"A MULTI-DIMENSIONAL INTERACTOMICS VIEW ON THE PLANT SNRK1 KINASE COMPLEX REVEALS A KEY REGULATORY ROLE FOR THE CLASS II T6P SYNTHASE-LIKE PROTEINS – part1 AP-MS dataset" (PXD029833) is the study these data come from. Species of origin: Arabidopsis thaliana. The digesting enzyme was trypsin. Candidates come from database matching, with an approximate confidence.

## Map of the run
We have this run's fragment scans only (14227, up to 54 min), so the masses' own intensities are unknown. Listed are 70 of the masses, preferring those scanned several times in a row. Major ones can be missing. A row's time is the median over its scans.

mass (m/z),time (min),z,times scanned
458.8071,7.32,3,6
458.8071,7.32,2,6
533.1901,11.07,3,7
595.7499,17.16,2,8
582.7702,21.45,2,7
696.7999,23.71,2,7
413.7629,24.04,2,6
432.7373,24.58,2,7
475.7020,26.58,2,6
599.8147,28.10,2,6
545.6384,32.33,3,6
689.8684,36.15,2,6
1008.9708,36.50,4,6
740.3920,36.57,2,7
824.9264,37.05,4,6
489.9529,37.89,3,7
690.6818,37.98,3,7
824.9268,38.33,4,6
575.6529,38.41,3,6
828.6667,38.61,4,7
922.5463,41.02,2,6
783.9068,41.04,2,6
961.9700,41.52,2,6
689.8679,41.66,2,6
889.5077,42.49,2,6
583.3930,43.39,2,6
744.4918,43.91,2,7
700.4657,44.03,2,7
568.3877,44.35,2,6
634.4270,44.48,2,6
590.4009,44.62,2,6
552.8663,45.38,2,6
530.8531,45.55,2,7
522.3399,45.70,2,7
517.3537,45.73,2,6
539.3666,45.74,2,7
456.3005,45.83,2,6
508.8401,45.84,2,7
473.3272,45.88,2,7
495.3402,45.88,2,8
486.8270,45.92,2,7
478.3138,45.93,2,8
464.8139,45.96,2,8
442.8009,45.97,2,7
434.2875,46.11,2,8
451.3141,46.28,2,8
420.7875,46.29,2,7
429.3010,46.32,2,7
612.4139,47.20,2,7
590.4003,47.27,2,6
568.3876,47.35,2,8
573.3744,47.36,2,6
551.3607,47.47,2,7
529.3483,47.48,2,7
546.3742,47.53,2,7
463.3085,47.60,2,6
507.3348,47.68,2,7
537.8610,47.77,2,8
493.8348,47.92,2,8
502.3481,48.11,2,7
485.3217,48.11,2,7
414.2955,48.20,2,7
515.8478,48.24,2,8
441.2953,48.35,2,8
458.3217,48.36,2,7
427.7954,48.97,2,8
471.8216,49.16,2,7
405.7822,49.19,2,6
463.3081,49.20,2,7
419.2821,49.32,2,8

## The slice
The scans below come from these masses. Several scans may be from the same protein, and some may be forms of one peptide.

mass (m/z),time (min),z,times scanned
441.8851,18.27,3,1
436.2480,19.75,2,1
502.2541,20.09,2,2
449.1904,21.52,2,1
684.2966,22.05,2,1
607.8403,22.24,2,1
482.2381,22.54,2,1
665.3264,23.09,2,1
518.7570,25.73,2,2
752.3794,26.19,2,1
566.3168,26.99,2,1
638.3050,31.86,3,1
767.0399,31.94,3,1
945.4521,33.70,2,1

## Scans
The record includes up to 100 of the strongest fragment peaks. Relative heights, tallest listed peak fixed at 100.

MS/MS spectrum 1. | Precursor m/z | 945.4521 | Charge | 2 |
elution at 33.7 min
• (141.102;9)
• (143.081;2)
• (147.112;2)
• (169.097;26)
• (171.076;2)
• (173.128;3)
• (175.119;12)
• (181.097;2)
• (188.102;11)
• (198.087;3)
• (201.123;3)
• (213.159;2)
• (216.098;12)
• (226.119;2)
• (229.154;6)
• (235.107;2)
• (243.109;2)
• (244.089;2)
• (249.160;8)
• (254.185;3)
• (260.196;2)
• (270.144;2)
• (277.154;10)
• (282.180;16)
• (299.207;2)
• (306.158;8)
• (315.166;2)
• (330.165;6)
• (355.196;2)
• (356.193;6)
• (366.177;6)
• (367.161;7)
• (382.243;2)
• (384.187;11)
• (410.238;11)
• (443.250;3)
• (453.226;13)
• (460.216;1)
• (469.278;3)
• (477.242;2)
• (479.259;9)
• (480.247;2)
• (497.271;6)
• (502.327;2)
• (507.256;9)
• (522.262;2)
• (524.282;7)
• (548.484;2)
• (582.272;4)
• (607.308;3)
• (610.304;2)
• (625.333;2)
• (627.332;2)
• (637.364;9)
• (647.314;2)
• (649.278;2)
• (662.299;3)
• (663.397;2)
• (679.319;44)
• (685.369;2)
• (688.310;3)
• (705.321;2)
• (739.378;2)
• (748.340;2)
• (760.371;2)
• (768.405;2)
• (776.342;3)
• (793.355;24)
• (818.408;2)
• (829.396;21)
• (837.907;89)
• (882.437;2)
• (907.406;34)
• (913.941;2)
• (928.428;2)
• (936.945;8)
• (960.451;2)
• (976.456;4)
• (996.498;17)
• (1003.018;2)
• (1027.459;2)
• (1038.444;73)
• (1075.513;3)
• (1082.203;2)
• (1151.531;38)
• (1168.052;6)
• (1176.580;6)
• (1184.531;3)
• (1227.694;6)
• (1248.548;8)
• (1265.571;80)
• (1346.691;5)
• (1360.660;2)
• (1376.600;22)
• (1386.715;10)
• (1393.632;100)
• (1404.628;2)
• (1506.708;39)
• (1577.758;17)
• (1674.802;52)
Fragment annotation:
ion	m/z
y1 +R	175.119
y2 +M	306.158
y3 +F	453.226
y4 +E	582.272
y5 +P	679.319
y6 +N	793.355
y7 +N	907.406
y8 +M	1038.444
y9 +L	1151.531
y10 +N	1265.571
y11 +Q	1393.632
y12 +I	1506.708
y13 +A	1577.758
y14 +P	1674.802
y14²⁺	837.907
b2 +NT	216.098
b4 +PA	384.187
b5 +I	497.271
b6 +Q	625.333
b7 +N	739.378
y5-NH3	662.299
y6-NH3	776.342
y10-NH3	1248.548
y11-NH3	1376.600
y11-H2O²⁺	688.310
y14-NH3²⁺	829.396
b2-H2O	198.087
b4-H2O	366.177
b4-NH3	367.161
b5-H2O	479.259
b5-NH3	480.247
a2	188.102
a4	356.193
a5	469.278
precursor-NH3²⁺	936.945
internal-PA-CO	141.102
internal-PA	169.097
internal-QN	243.109
internal-TPA	270.144
internal-PAI	282.180
internal-PAIQ	410.238
internal-PAIQN	524.282
internal-PAIQNL	637.364
Plausible peptides:
1. NTPAIQNLMNNPEFMR: 99%
Protein: Ubiquitin domain-containing protein DSK2a (DSK2A, Q9SII9) (or a close relative)

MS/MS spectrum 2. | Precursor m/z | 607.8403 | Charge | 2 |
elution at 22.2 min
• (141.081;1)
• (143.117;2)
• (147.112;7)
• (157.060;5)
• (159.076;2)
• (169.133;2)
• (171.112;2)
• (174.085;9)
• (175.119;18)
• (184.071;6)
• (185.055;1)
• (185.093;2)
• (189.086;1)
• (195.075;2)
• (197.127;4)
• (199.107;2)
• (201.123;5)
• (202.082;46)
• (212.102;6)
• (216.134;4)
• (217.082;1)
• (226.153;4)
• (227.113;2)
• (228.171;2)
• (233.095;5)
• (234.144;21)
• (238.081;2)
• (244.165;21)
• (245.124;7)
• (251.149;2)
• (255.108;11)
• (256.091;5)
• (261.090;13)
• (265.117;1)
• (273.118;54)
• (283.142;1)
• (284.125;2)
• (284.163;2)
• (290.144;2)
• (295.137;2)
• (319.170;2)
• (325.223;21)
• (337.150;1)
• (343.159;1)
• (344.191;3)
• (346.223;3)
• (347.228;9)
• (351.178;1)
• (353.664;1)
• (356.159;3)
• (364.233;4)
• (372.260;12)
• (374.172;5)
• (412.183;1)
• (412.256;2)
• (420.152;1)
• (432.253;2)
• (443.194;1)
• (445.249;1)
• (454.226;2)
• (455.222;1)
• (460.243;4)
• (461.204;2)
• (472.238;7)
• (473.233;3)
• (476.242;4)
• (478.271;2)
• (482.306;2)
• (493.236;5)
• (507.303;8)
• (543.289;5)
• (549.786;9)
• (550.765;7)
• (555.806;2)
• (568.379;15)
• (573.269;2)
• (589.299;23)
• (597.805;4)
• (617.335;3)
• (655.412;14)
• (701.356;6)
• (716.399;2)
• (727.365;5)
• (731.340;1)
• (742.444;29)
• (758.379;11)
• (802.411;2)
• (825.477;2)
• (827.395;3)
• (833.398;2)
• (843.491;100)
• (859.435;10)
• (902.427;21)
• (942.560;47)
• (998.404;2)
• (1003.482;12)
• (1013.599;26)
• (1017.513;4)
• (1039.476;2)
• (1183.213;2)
Fragment annotation:
ion	m/z
y1 +K	147.112
y2 +P	244.165
y3 +K	372.260
y5 +PV	568.379
y6 +S	655.412
y7 +S	742.444
y8 +T	843.491
y9 +V	942.560
y10 +A	1013.599
y10²⁺	507.303
b2 +NS	202.082
b3 +A	273.118
b5 +VT	473.233
y2-H2O	226.153
y8-H2O	825.477
b2-H2O	184.071
b2-NH3	185.055
b3-H2O	255.108
b3-NH3	256.091
b5-H2O	455.222
a2	174.085
a3	245.124
internal-AV-CO	143.117
internal-SA	159.076
internal-PV-CO	169.133
internal-AV	171.112
internal-SP	185.093
internal-TS	189.086
internal-PV	197.127
internal-VT	201.123
internal-VK	228.171
internal-PVK	325.223
internal-SPVK	412.256
Plausible peptides:
1. NSAVTSSPVKPK: 99%
Protein: E3 ubiquitin ligase PARAQUAT TOLERANCE 3 (PQT3, F4JP52)

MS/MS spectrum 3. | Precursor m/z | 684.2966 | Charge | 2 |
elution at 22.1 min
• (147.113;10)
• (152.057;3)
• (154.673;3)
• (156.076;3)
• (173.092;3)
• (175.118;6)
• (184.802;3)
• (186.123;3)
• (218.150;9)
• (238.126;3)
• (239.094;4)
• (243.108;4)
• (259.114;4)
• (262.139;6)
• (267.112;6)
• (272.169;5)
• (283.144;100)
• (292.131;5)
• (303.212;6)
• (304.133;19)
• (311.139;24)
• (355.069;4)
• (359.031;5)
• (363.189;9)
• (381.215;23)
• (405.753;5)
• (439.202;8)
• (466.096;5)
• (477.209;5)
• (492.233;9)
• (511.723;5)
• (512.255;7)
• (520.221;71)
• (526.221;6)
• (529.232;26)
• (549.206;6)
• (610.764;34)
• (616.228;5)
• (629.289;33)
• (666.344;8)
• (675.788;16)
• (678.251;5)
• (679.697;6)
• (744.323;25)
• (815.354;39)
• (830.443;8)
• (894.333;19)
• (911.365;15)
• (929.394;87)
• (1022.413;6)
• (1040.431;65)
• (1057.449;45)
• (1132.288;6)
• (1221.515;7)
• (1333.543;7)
Fragment annotation:
ion	m/z
y1 +K	147.113
y2 +D	262.139
y3 +T	363.189
y4 +E	492.233
y5 +H	629.289
y6 +D	744.323
y7 +A	815.354
y8 +N	929.394
y9 +Q	1057.449
y9²⁺	529.232
y10²⁺ +Y	610.764
b2 +FY	311.139
b3 +Q	439.202
y9-NH3	1040.431
y9-H2O²⁺	520.221
a2	283.144
precursor-NH3²⁺	675.788
internal-QN	243.108
internal-YQ	292.131
internal-YQNA	477.209
Plausible peptides:
1. FYQNADHETDK: 99%
Protein: rRNA-processing protein FYV7 (At4g03180, A0A178V3M5)

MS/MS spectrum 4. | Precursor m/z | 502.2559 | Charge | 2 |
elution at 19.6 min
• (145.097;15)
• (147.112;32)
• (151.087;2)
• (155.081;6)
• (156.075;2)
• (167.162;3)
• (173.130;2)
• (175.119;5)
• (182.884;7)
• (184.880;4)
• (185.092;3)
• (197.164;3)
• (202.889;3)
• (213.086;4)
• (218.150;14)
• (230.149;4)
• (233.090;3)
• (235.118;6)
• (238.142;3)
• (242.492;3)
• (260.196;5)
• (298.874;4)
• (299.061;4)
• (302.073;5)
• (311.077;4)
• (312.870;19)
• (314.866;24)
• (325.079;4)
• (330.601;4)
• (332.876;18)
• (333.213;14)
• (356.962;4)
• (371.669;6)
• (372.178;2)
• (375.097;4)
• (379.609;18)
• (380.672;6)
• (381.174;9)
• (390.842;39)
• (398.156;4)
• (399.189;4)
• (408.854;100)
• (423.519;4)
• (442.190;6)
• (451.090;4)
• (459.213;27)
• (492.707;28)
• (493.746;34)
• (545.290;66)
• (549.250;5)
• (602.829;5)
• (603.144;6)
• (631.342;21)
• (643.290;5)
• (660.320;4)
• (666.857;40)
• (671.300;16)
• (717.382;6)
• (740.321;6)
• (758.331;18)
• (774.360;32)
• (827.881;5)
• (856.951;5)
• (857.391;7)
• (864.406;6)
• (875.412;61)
Fragment annotation:
ion	m/z
y1 +K	147.112
y3 +SV	333.213
y5 +PD	545.290
y6 +D	660.320
y7 +N	774.360
y8 +T	875.412
b2 +KT	230.149
b4 +ND	459.213
b6 +PD	671.300
b7 +S	758.331
b8 +V	857.391
y6-NH3	643.290
b4-NH3	442.190
b7-H2O	740.321
precursor-NH3²⁺	493.746
internal-PDSV	399.189
Plausible peptides:
1. KTNDPDSVK: 99%
Protein: Leucine-rich repeat (LRR) family protein (At5g22320, A0A5S9Y680)

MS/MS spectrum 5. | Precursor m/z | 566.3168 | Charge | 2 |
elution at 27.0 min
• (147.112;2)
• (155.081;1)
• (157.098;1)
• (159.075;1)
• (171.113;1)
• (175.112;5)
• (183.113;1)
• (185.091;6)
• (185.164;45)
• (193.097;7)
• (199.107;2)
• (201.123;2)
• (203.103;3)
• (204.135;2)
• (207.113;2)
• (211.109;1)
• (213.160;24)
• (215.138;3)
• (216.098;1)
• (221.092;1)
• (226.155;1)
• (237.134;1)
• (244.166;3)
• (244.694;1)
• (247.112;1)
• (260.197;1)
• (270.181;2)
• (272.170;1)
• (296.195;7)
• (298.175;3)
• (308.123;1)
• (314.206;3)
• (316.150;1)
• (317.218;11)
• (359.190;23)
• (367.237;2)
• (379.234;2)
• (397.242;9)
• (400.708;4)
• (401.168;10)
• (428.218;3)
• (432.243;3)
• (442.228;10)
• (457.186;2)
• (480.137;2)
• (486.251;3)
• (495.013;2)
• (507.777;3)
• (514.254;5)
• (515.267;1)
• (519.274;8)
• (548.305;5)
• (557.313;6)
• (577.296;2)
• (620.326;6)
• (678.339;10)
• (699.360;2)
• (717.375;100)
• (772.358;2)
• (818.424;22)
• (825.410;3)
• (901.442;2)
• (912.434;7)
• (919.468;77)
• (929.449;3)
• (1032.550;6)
Fragment annotation:
ion	m/z
y1 +K	147.112
y2 +G	204.135
y3 +L	317.218
y4 +D	432.243
y5 +S	519.274
y6 +T	620.326
y7 +P	717.375
y7²⁺	359.190
y8 +T	818.424
y9 +T	919.468
y10 +L	1032.550
b2 +VL	213.160
b3 +T	314.206
y7-H2O	699.360
y8-H2O²⁺	400.708
y10-H2O²⁺	507.777
b3-H2O	296.195
b4-H2O	397.242
a2	185.164
precursor-H2O²⁺	557.313
internal-LG	171.113
internal-TT-H2O	185.091
internal-TP	199.107
internal-TT	203.103
internal-LT	215.138
internal-SDL	316.150
internal-PTSD	401.168
Plausible peptides:
1. VLTTPTSDLGK: 99%
Protein: 26S proteasome non-ATPase regulatory subunit 4 homolog (RPN10, P55034)
Likely co-fragmented peptide: GYSFTTTAER, charge 2, m/z 566.77; its peaks: b2 221.092, b3 308.123, y5 577.296, y6 678.339, y7 825.410, y8 912.434

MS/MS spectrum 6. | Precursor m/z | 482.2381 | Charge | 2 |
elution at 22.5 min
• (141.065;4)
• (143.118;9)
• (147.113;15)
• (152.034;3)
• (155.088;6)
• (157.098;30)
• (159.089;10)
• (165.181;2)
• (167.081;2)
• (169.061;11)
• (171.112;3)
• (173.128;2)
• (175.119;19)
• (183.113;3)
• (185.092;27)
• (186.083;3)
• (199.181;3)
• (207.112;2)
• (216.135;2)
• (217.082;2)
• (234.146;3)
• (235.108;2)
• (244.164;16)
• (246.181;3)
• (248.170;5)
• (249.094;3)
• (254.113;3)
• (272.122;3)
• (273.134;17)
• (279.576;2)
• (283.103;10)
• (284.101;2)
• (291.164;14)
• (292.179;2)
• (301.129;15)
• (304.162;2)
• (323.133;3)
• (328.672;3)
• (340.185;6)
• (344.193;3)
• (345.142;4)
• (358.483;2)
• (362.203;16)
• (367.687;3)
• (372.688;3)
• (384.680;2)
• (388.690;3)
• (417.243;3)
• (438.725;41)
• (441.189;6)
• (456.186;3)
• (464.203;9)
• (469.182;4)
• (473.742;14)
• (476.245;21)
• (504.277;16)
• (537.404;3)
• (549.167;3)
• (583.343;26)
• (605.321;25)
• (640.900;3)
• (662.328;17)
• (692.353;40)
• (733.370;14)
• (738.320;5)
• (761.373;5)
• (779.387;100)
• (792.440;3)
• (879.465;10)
Fragment annotation:
ion	m/z
y1 +R	175.119
y2 +E	304.162
y3 +L	417.243
y4 +S	504.277
y5 +T	605.321
y6 +S	692.353
y7 +S	779.387
y8²⁺ +P	438.725
b2 +SP	185.092
b3 +S	272.122
y7-H2O	761.373
b2-H2O	167.081
b3-H2O	254.113
a2	157.098
Plausible peptides:
1. SPSSTSLER: 90%
Protein: LOW protein: zinc finger CCCH domain protein (AXX17_At5g52390, A0A178UDP8)

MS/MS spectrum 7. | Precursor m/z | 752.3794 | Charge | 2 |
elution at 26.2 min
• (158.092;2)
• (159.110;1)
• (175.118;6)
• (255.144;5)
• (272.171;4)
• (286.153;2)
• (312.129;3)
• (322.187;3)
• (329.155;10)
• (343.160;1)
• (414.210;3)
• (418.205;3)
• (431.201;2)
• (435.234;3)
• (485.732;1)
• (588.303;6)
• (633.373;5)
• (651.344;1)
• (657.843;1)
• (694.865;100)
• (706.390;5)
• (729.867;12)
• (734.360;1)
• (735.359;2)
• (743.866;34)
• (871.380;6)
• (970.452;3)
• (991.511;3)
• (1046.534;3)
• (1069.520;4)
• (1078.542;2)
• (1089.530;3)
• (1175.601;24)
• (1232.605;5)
Fragment annotation:
ion	m/z
y1 +R	175.118
y2 +P	272.171
y3 +Y	435.234
y5 +VV	633.373
y9	991.511
y10 +S	1078.542
y11 +P	1175.601
y11²⁺	588.303
y13²⁺ +GR	694.865
b3 +N(+0.98)GR	329.155
b9	871.380
b10 +V	970.452
b10²⁺	485.732
b11 +V	1069.520
y1-NH3	158.092
y2-NH3	255.144
y3-NH3	418.205
y12-NH3²⁺	657.843
b3-NH3	312.129
precursor-NH3²⁺	743.866
internal-PSGT	343.160
Plausible peptides:
1. N(+0.98)GRPSGTAEVVYPR: 99%
Protein: THO complex subunit 4D (ALY4, Q6NQ72)

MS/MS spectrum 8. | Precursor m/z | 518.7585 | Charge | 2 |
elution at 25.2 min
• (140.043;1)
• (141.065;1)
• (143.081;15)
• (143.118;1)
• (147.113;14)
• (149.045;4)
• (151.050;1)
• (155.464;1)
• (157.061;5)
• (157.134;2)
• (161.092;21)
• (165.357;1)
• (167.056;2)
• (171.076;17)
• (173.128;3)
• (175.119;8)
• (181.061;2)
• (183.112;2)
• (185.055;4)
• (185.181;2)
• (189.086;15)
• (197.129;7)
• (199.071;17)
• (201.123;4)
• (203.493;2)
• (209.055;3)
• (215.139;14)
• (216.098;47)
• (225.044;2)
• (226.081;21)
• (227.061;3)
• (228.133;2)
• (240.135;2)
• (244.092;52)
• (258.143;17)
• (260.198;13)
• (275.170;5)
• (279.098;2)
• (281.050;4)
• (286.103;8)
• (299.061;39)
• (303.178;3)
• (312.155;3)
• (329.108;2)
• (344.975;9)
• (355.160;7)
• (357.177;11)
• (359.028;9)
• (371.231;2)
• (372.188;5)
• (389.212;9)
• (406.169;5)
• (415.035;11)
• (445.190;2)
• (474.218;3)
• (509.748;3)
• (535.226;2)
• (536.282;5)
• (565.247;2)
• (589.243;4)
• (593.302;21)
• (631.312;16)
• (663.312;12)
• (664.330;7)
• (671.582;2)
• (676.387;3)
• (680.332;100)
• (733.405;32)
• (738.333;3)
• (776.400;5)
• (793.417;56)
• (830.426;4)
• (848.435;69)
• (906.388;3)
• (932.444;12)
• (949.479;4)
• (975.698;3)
Fragment annotation:
ion	m/z
y1 +K	147.113
y2 +Q	275.170
y3 +N	389.212
y4 +F	536.282
y5 +G	593.302
y6 +S	680.332
y7 +I	793.417
b2 +NE	244.092
b3 +I	357.177
y2-NH3	258.143
y3-NH3	372.188
y6-NH3	663.312
y7-NH3	776.400
b2-H2O	226.081
a2	216.098
precursor-H2O²⁺	509.748
internal-IS-CO	173.128
internal-IS-H2O	183.112
internal-IS	201.123
internal-SGFN	406.169
Plausible peptides:
1. NEISGFNQK: 95%
Protein: F2J6.11 protein (F2J6.11, Q9MA70)

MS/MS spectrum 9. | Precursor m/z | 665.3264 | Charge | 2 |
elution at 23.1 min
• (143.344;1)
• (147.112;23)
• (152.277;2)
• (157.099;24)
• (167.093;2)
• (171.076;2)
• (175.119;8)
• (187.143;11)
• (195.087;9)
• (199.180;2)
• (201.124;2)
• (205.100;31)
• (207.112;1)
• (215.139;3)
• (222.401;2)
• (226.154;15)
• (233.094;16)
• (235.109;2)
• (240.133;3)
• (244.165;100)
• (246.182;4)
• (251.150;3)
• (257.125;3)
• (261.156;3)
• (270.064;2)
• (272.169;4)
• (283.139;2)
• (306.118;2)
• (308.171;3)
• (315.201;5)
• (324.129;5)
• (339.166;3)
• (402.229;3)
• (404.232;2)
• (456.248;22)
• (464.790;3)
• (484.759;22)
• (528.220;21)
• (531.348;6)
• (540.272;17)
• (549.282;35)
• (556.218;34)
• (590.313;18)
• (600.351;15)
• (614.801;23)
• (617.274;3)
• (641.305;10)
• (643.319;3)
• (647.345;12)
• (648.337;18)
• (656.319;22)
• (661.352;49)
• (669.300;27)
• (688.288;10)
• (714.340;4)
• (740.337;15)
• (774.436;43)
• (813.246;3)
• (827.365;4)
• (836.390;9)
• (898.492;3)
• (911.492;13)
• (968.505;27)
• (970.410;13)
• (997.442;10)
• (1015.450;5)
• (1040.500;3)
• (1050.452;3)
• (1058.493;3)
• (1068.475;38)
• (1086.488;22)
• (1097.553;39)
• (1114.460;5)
Fragment annotation:
ion	m/z
y1 +K	147.112
y2 +P	244.165
y3 +A	315.201
y4 +S	402.229
y6 +ST	590.313
y7 +A	661.352
y8 +I	774.436
y9 +H	911.492
y9²⁺	456.248
y10 +G	968.505
y10²⁺	484.759
y11 +E	1097.553
y11²⁺	549.282
y12²⁺ +M	614.801
b2 +TM	233.094
b5 +EGH	556.218
b6 +I	669.300
b7 +A	740.337
b8 +S	827.365
b10 +TS	1015.450
b11 +A	1086.488
y2-H2O	226.154
y11-H2O²⁺	540.272
b10-H2O	997.442
b11-H2O	1068.475
a2	205.100
a5	528.220
a6	641.305
a11	1058.493
precursor-H2O²⁺	656.319
internal-GH-CO	167.093
internal-GH	195.087
internal-HI	251.150
internal-EGH-H2O	306.118
internal-GHI	308.171
internal-EGH	324.129
Plausible peptides:
1. TMEGHIASTSAPK: 99%
Protein: F2J6.11 protein (F2J6.11, Q9MA70)

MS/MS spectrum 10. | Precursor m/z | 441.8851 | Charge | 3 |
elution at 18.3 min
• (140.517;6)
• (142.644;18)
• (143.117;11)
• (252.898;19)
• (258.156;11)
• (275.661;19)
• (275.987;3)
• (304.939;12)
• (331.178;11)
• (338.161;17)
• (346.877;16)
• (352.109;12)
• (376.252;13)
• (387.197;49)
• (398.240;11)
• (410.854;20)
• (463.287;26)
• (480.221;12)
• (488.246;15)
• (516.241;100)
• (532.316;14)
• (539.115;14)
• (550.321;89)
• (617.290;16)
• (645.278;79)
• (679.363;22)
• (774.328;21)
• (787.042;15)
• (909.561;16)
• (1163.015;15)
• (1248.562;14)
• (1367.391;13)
Fragment annotation:
ion	m/z
y3 +SK(+14.02)K	376.252
y4 +S	463.287
y5 +S	550.321
y5²⁺	275.661
y6 +E	679.363
b2 +RT	258.156
b3 +E	387.197
b4 +E	516.241
b5 +E	645.278
b6 +E	774.328
y5-H2O	532.316
y6-H2O²⁺	331.178
a4	488.246
a5	617.290
Plausible peptides:
1. RTEEEESSSK(+14.02)K: 50%
2. RTEEEESSSKK(+14.02): 40%
Localization is not certain.
Protein: 26S proteasome non-ATPase regulatory subunit 4 homolog (RPN10, P55034)

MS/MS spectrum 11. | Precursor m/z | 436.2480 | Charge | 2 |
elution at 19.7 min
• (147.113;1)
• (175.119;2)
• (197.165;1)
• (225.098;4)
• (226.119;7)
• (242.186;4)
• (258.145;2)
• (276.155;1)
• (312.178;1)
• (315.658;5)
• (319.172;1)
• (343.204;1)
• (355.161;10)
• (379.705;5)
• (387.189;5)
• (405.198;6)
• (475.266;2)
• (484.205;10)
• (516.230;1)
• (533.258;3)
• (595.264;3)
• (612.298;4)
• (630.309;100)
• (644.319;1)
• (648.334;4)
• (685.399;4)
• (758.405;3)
Fragment annotation:
ion	m/z
y1 +K	147.113
y2 +E	276.155
y3 +E	405.198
y4 +Q	533.258
y5 +P	630.309
y5²⁺	315.658
y6 +K	758.405
y6²⁺	379.705
b2 +LK	242.186
y2-H2O	258.145
y3-H2O	387.189
y4-NH3	516.230
y5-H2O	612.298
internal-PQ	226.119
internal-PQE	355.161
internal-PQEE	484.205
Plausible peptides:
1. LKPQEEK: 99%
Protein: 26S proteasome regulatory subunit 4 homolog A (RPT2A, Q9SZD4) (or a close relative)

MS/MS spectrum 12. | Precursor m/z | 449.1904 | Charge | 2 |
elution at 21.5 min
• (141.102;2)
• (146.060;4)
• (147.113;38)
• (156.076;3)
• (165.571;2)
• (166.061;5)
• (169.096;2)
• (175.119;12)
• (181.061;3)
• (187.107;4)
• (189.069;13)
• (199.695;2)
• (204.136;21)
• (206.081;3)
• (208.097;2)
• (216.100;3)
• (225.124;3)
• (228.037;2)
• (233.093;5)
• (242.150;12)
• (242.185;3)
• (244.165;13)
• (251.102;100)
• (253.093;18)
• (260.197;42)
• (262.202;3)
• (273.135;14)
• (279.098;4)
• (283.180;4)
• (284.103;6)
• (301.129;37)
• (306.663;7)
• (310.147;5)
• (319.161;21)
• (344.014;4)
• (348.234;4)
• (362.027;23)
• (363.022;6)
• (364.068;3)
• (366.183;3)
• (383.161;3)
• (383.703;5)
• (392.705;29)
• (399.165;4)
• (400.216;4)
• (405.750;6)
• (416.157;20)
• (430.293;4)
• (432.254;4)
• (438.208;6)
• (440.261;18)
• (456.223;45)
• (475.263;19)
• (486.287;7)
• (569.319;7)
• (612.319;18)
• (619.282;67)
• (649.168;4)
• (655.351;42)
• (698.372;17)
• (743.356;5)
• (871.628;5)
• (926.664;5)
Fragment annotation:
ion	m/z
y1 +K	147.113
y2 +G	204.136
y3 +D	319.161
y4 +H	456.223
y5 +Y	619.282
y5²⁺	310.147
b2 +DY	279.098
y2-NH3	187.107
y4-H2O	438.208
y6-NH3²⁺	383.161
a2	251.102
internal-YHD	416.157
Plausible peptides:
1. DYYHDGK: 95%
Protein: LOW protein: zinc finger CCCH domain protein (AXX17_At5g52390, A0A178UDP8)

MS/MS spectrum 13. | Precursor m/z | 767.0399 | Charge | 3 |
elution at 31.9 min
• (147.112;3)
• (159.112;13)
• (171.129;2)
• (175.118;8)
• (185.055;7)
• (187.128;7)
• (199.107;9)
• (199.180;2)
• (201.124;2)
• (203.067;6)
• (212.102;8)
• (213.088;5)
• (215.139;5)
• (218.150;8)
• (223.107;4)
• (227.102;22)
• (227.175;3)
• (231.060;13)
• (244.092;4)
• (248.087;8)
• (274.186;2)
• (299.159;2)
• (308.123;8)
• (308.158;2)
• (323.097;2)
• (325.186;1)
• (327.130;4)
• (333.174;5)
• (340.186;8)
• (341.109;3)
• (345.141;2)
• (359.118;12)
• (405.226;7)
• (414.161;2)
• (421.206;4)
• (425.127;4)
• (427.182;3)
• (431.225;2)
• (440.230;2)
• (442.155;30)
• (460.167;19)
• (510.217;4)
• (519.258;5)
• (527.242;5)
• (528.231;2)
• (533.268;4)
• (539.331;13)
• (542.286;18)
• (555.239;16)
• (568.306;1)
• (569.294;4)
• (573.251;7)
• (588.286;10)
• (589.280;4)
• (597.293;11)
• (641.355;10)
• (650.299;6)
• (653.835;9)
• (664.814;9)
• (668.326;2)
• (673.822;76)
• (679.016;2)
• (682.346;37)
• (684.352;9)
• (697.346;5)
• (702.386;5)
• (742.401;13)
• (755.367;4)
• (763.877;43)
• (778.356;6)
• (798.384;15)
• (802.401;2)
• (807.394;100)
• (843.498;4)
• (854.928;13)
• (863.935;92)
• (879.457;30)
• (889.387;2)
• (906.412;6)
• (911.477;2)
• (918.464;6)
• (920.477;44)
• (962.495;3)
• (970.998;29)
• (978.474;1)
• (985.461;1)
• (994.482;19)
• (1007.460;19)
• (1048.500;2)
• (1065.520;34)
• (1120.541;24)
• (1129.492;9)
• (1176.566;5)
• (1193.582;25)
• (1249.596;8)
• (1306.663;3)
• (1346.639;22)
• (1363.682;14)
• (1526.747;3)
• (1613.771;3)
Fragment annotation:
ion	m/z
y1 +R	175.118
y2 +V	274.186
y3 +M	405.226
y4 +H	542.286
y5 +V	641.355
y6 +T	742.401
y7 +H	879.457
y7²⁺	440.230
y8 +D	994.482
y9 +A	1065.520
y9²⁺	533.268
y10 +Q	1193.582
y10²⁺	597.293
y11 +L	1306.663
y11²⁺	653.835
y12 +G	1363.682
y12²⁺	682.346
y13 +Y	1526.747
y13²⁺	763.877
y14 +S	1613.771
y14²⁺	807.394
y15²⁺ +L	863.935
y16²⁺ +L	920.477
y17²⁺ +T	970.998
b2 +DD	231.060
b3 +Q	359.118
b4 +T	460.167
b5 +L	573.251
y7-H2O²⁺	431.225
y9-NH3	1048.500
y10-H2O²⁺	588.286
y14-H2O²⁺	798.384
y15-H2O²⁺	854.928
y16-H2O²⁺	911.477
y17-NH3²⁺	962.495
b3-H2O	341.109
b4-H2O	442.155
b5-H2O	555.239
b6-H2O	668.326
a2	203.067
internal-LL-CO	199.180
internal-LS	201.124
internal-TL	215.139
internal-LL	227.175
internal-DQ	244.092
internal-SYG	308.123
internal-DQT-H2O	327.130
internal-DQT	345.141
internal-LSYG	421.206
Plausible peptides:
1. DDQTLLSYGLQADHTVHMVR: 99%
Protein: Ubiquitin domain-containing protein DSK2a (DSK2A, Q9SII9)

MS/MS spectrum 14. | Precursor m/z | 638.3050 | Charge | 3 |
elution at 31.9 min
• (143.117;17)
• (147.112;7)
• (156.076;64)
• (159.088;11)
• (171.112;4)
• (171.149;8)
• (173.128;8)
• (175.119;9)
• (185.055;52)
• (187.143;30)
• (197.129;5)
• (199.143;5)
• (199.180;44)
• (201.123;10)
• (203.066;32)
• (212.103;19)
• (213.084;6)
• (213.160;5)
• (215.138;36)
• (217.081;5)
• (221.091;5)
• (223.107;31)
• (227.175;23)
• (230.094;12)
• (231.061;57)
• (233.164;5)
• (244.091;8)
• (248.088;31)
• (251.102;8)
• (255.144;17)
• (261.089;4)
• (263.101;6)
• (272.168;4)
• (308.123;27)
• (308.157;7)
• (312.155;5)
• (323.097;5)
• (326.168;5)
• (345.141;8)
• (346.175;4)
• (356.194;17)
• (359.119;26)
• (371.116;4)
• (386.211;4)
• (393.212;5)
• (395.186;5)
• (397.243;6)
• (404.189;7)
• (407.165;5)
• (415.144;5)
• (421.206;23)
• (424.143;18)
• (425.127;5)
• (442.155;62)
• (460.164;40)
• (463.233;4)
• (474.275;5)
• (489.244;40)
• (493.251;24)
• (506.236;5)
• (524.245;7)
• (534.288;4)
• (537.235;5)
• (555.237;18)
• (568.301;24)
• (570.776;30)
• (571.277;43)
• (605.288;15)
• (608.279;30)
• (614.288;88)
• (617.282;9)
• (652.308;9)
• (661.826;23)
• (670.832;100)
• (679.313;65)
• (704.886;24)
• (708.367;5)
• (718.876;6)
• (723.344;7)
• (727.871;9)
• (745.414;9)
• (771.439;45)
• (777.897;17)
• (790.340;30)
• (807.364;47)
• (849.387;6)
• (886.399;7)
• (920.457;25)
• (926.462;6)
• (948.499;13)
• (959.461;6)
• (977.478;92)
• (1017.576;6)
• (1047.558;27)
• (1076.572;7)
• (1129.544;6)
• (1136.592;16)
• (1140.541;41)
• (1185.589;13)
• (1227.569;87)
Against scan 13, this peptide measures about 386.20 Da lighter. Recurring here: scan 13's b2, b3 and b4. Moved by the same mass: that scan's y4 to 156.076 (y1 here), y5 to 255.144 (y2 here), y6 to 356.194 (y3 here), y7 to 493.251 (y4 here), y8 to 608.279 (y5 here).
Fragment annotation:
ion	m/z
y1 +H	156.076
y2 +V	255.144
y3 +T	356.194
y4 +H	493.251
y5 +D	608.279
y6 +A	679.313
y7 +Q	807.364
y7²⁺	404.189
y8 +L	920.457
y9 +G	977.478
y9²⁺	489.244
y10 +Y	1140.541
y10²⁺	570.776
y11 +S	1227.569
y11²⁺	614.288
y12²⁺ +L	670.832
y14²⁺ +TL	777.897
b2 +DD	231.061
b3 +Q	359.119
b4 +T	460.164
y7-NH3	790.340
y7-H2O²⁺	395.186
y9-H2O	959.461
y11-H2O²⁺	605.288
y12-H2O²⁺	661.826
b4-H2O	442.155
b5-H2O	555.237
a2	203.066
internal-GL-CO	143.117
internal-GL	171.112
internal-LS-CO	173.128
internal-TL-CO	187.143
internal-TL-H2O	197.129
internal-LL-CO	199.180
internal-LS	201.123
internal-TL	215.138
internal-YG	221.091
internal-SY-CO	223.107
internal-LL	227.175
internal-DQ	244.091
internal-SY	251.102
internal-SYG	308.123
internal-DQT	345.141
internal-LSYG	421.206
Plausible peptides:
1. DDQTLLSYGLQADHTVH: 99%
Protein: Ubiquitin domain-containing protein DSK2a (DSK2A, Q9SII9)

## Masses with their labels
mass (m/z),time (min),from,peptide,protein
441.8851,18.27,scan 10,RTEEEESSSK(+14.02)K (site uncertain),RPN10
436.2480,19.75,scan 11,LKPQEEK,RPT2A (or a close relative)
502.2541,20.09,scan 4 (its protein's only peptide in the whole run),KTNDPDSVK,Leucine-rich repeat (LRR) family protein (A0A5S9Y680) (rests on one peptide)
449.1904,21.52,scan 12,DYYHDGK,LOW protein: zinc finger CCCH domain protein (A0A178UDP8)
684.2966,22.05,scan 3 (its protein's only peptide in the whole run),FYQNADHETDK,rRNA-processing protein FYV7 (A0A178V3M5) (rests on one peptide)
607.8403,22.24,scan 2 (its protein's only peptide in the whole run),NSAVTSSPVKPK,PQT3 (rests on one peptide)
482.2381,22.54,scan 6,SPSSTSLER,LOW protein: zinc finger CCCH domain protein (A0A178UDP8)
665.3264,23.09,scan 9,TMEGHIASTSAPK,F2J6.11
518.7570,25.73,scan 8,NEISGFNQK,F2J6.11
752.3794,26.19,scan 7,N(+0.98)GRPSGTAEVVYPR,ALY4
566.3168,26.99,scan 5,VLTTPTSDLGK,RPN10
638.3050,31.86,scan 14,DDQTLLSYGLQADHTVH,DSK2A
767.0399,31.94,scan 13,DDQTLLSYGLQADHTVHMVR,DSK2A
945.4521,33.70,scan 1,NTPAIQNLMNNPEFMR,DSK2A (or a close relative)

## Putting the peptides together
- Scans 1, 13 and 14: 3 peptides of Ubiquitin domain-containing protein DSK2a (DSK2A, Q9SII9). These scans cover residues 69-88 and 171-186 of its 538 residues. 1 of the peptides could also come from a close relative.
- Scans 5 and 10: 2 peptides of 26S proteasome non-ATPase regulatory subunit 4 homolog (RPN10, P55034). These scans cover residues 61-71 and 370-380 of its 386 residues.
- Scans 6 and 12: 2 peptides of LOW protein: zinc finger CCCH domain protein (AXX17_At5g52390, A0A178UDP8). These scans cover residues 387-393 and 531-539 of its 1168 residues.
- Scans 8 and 9: 2 peptides of F2J6.11 protein (F2J6.11, Q9MA70). These scans cover residues 172-180 and 421-433 of its 823 residues.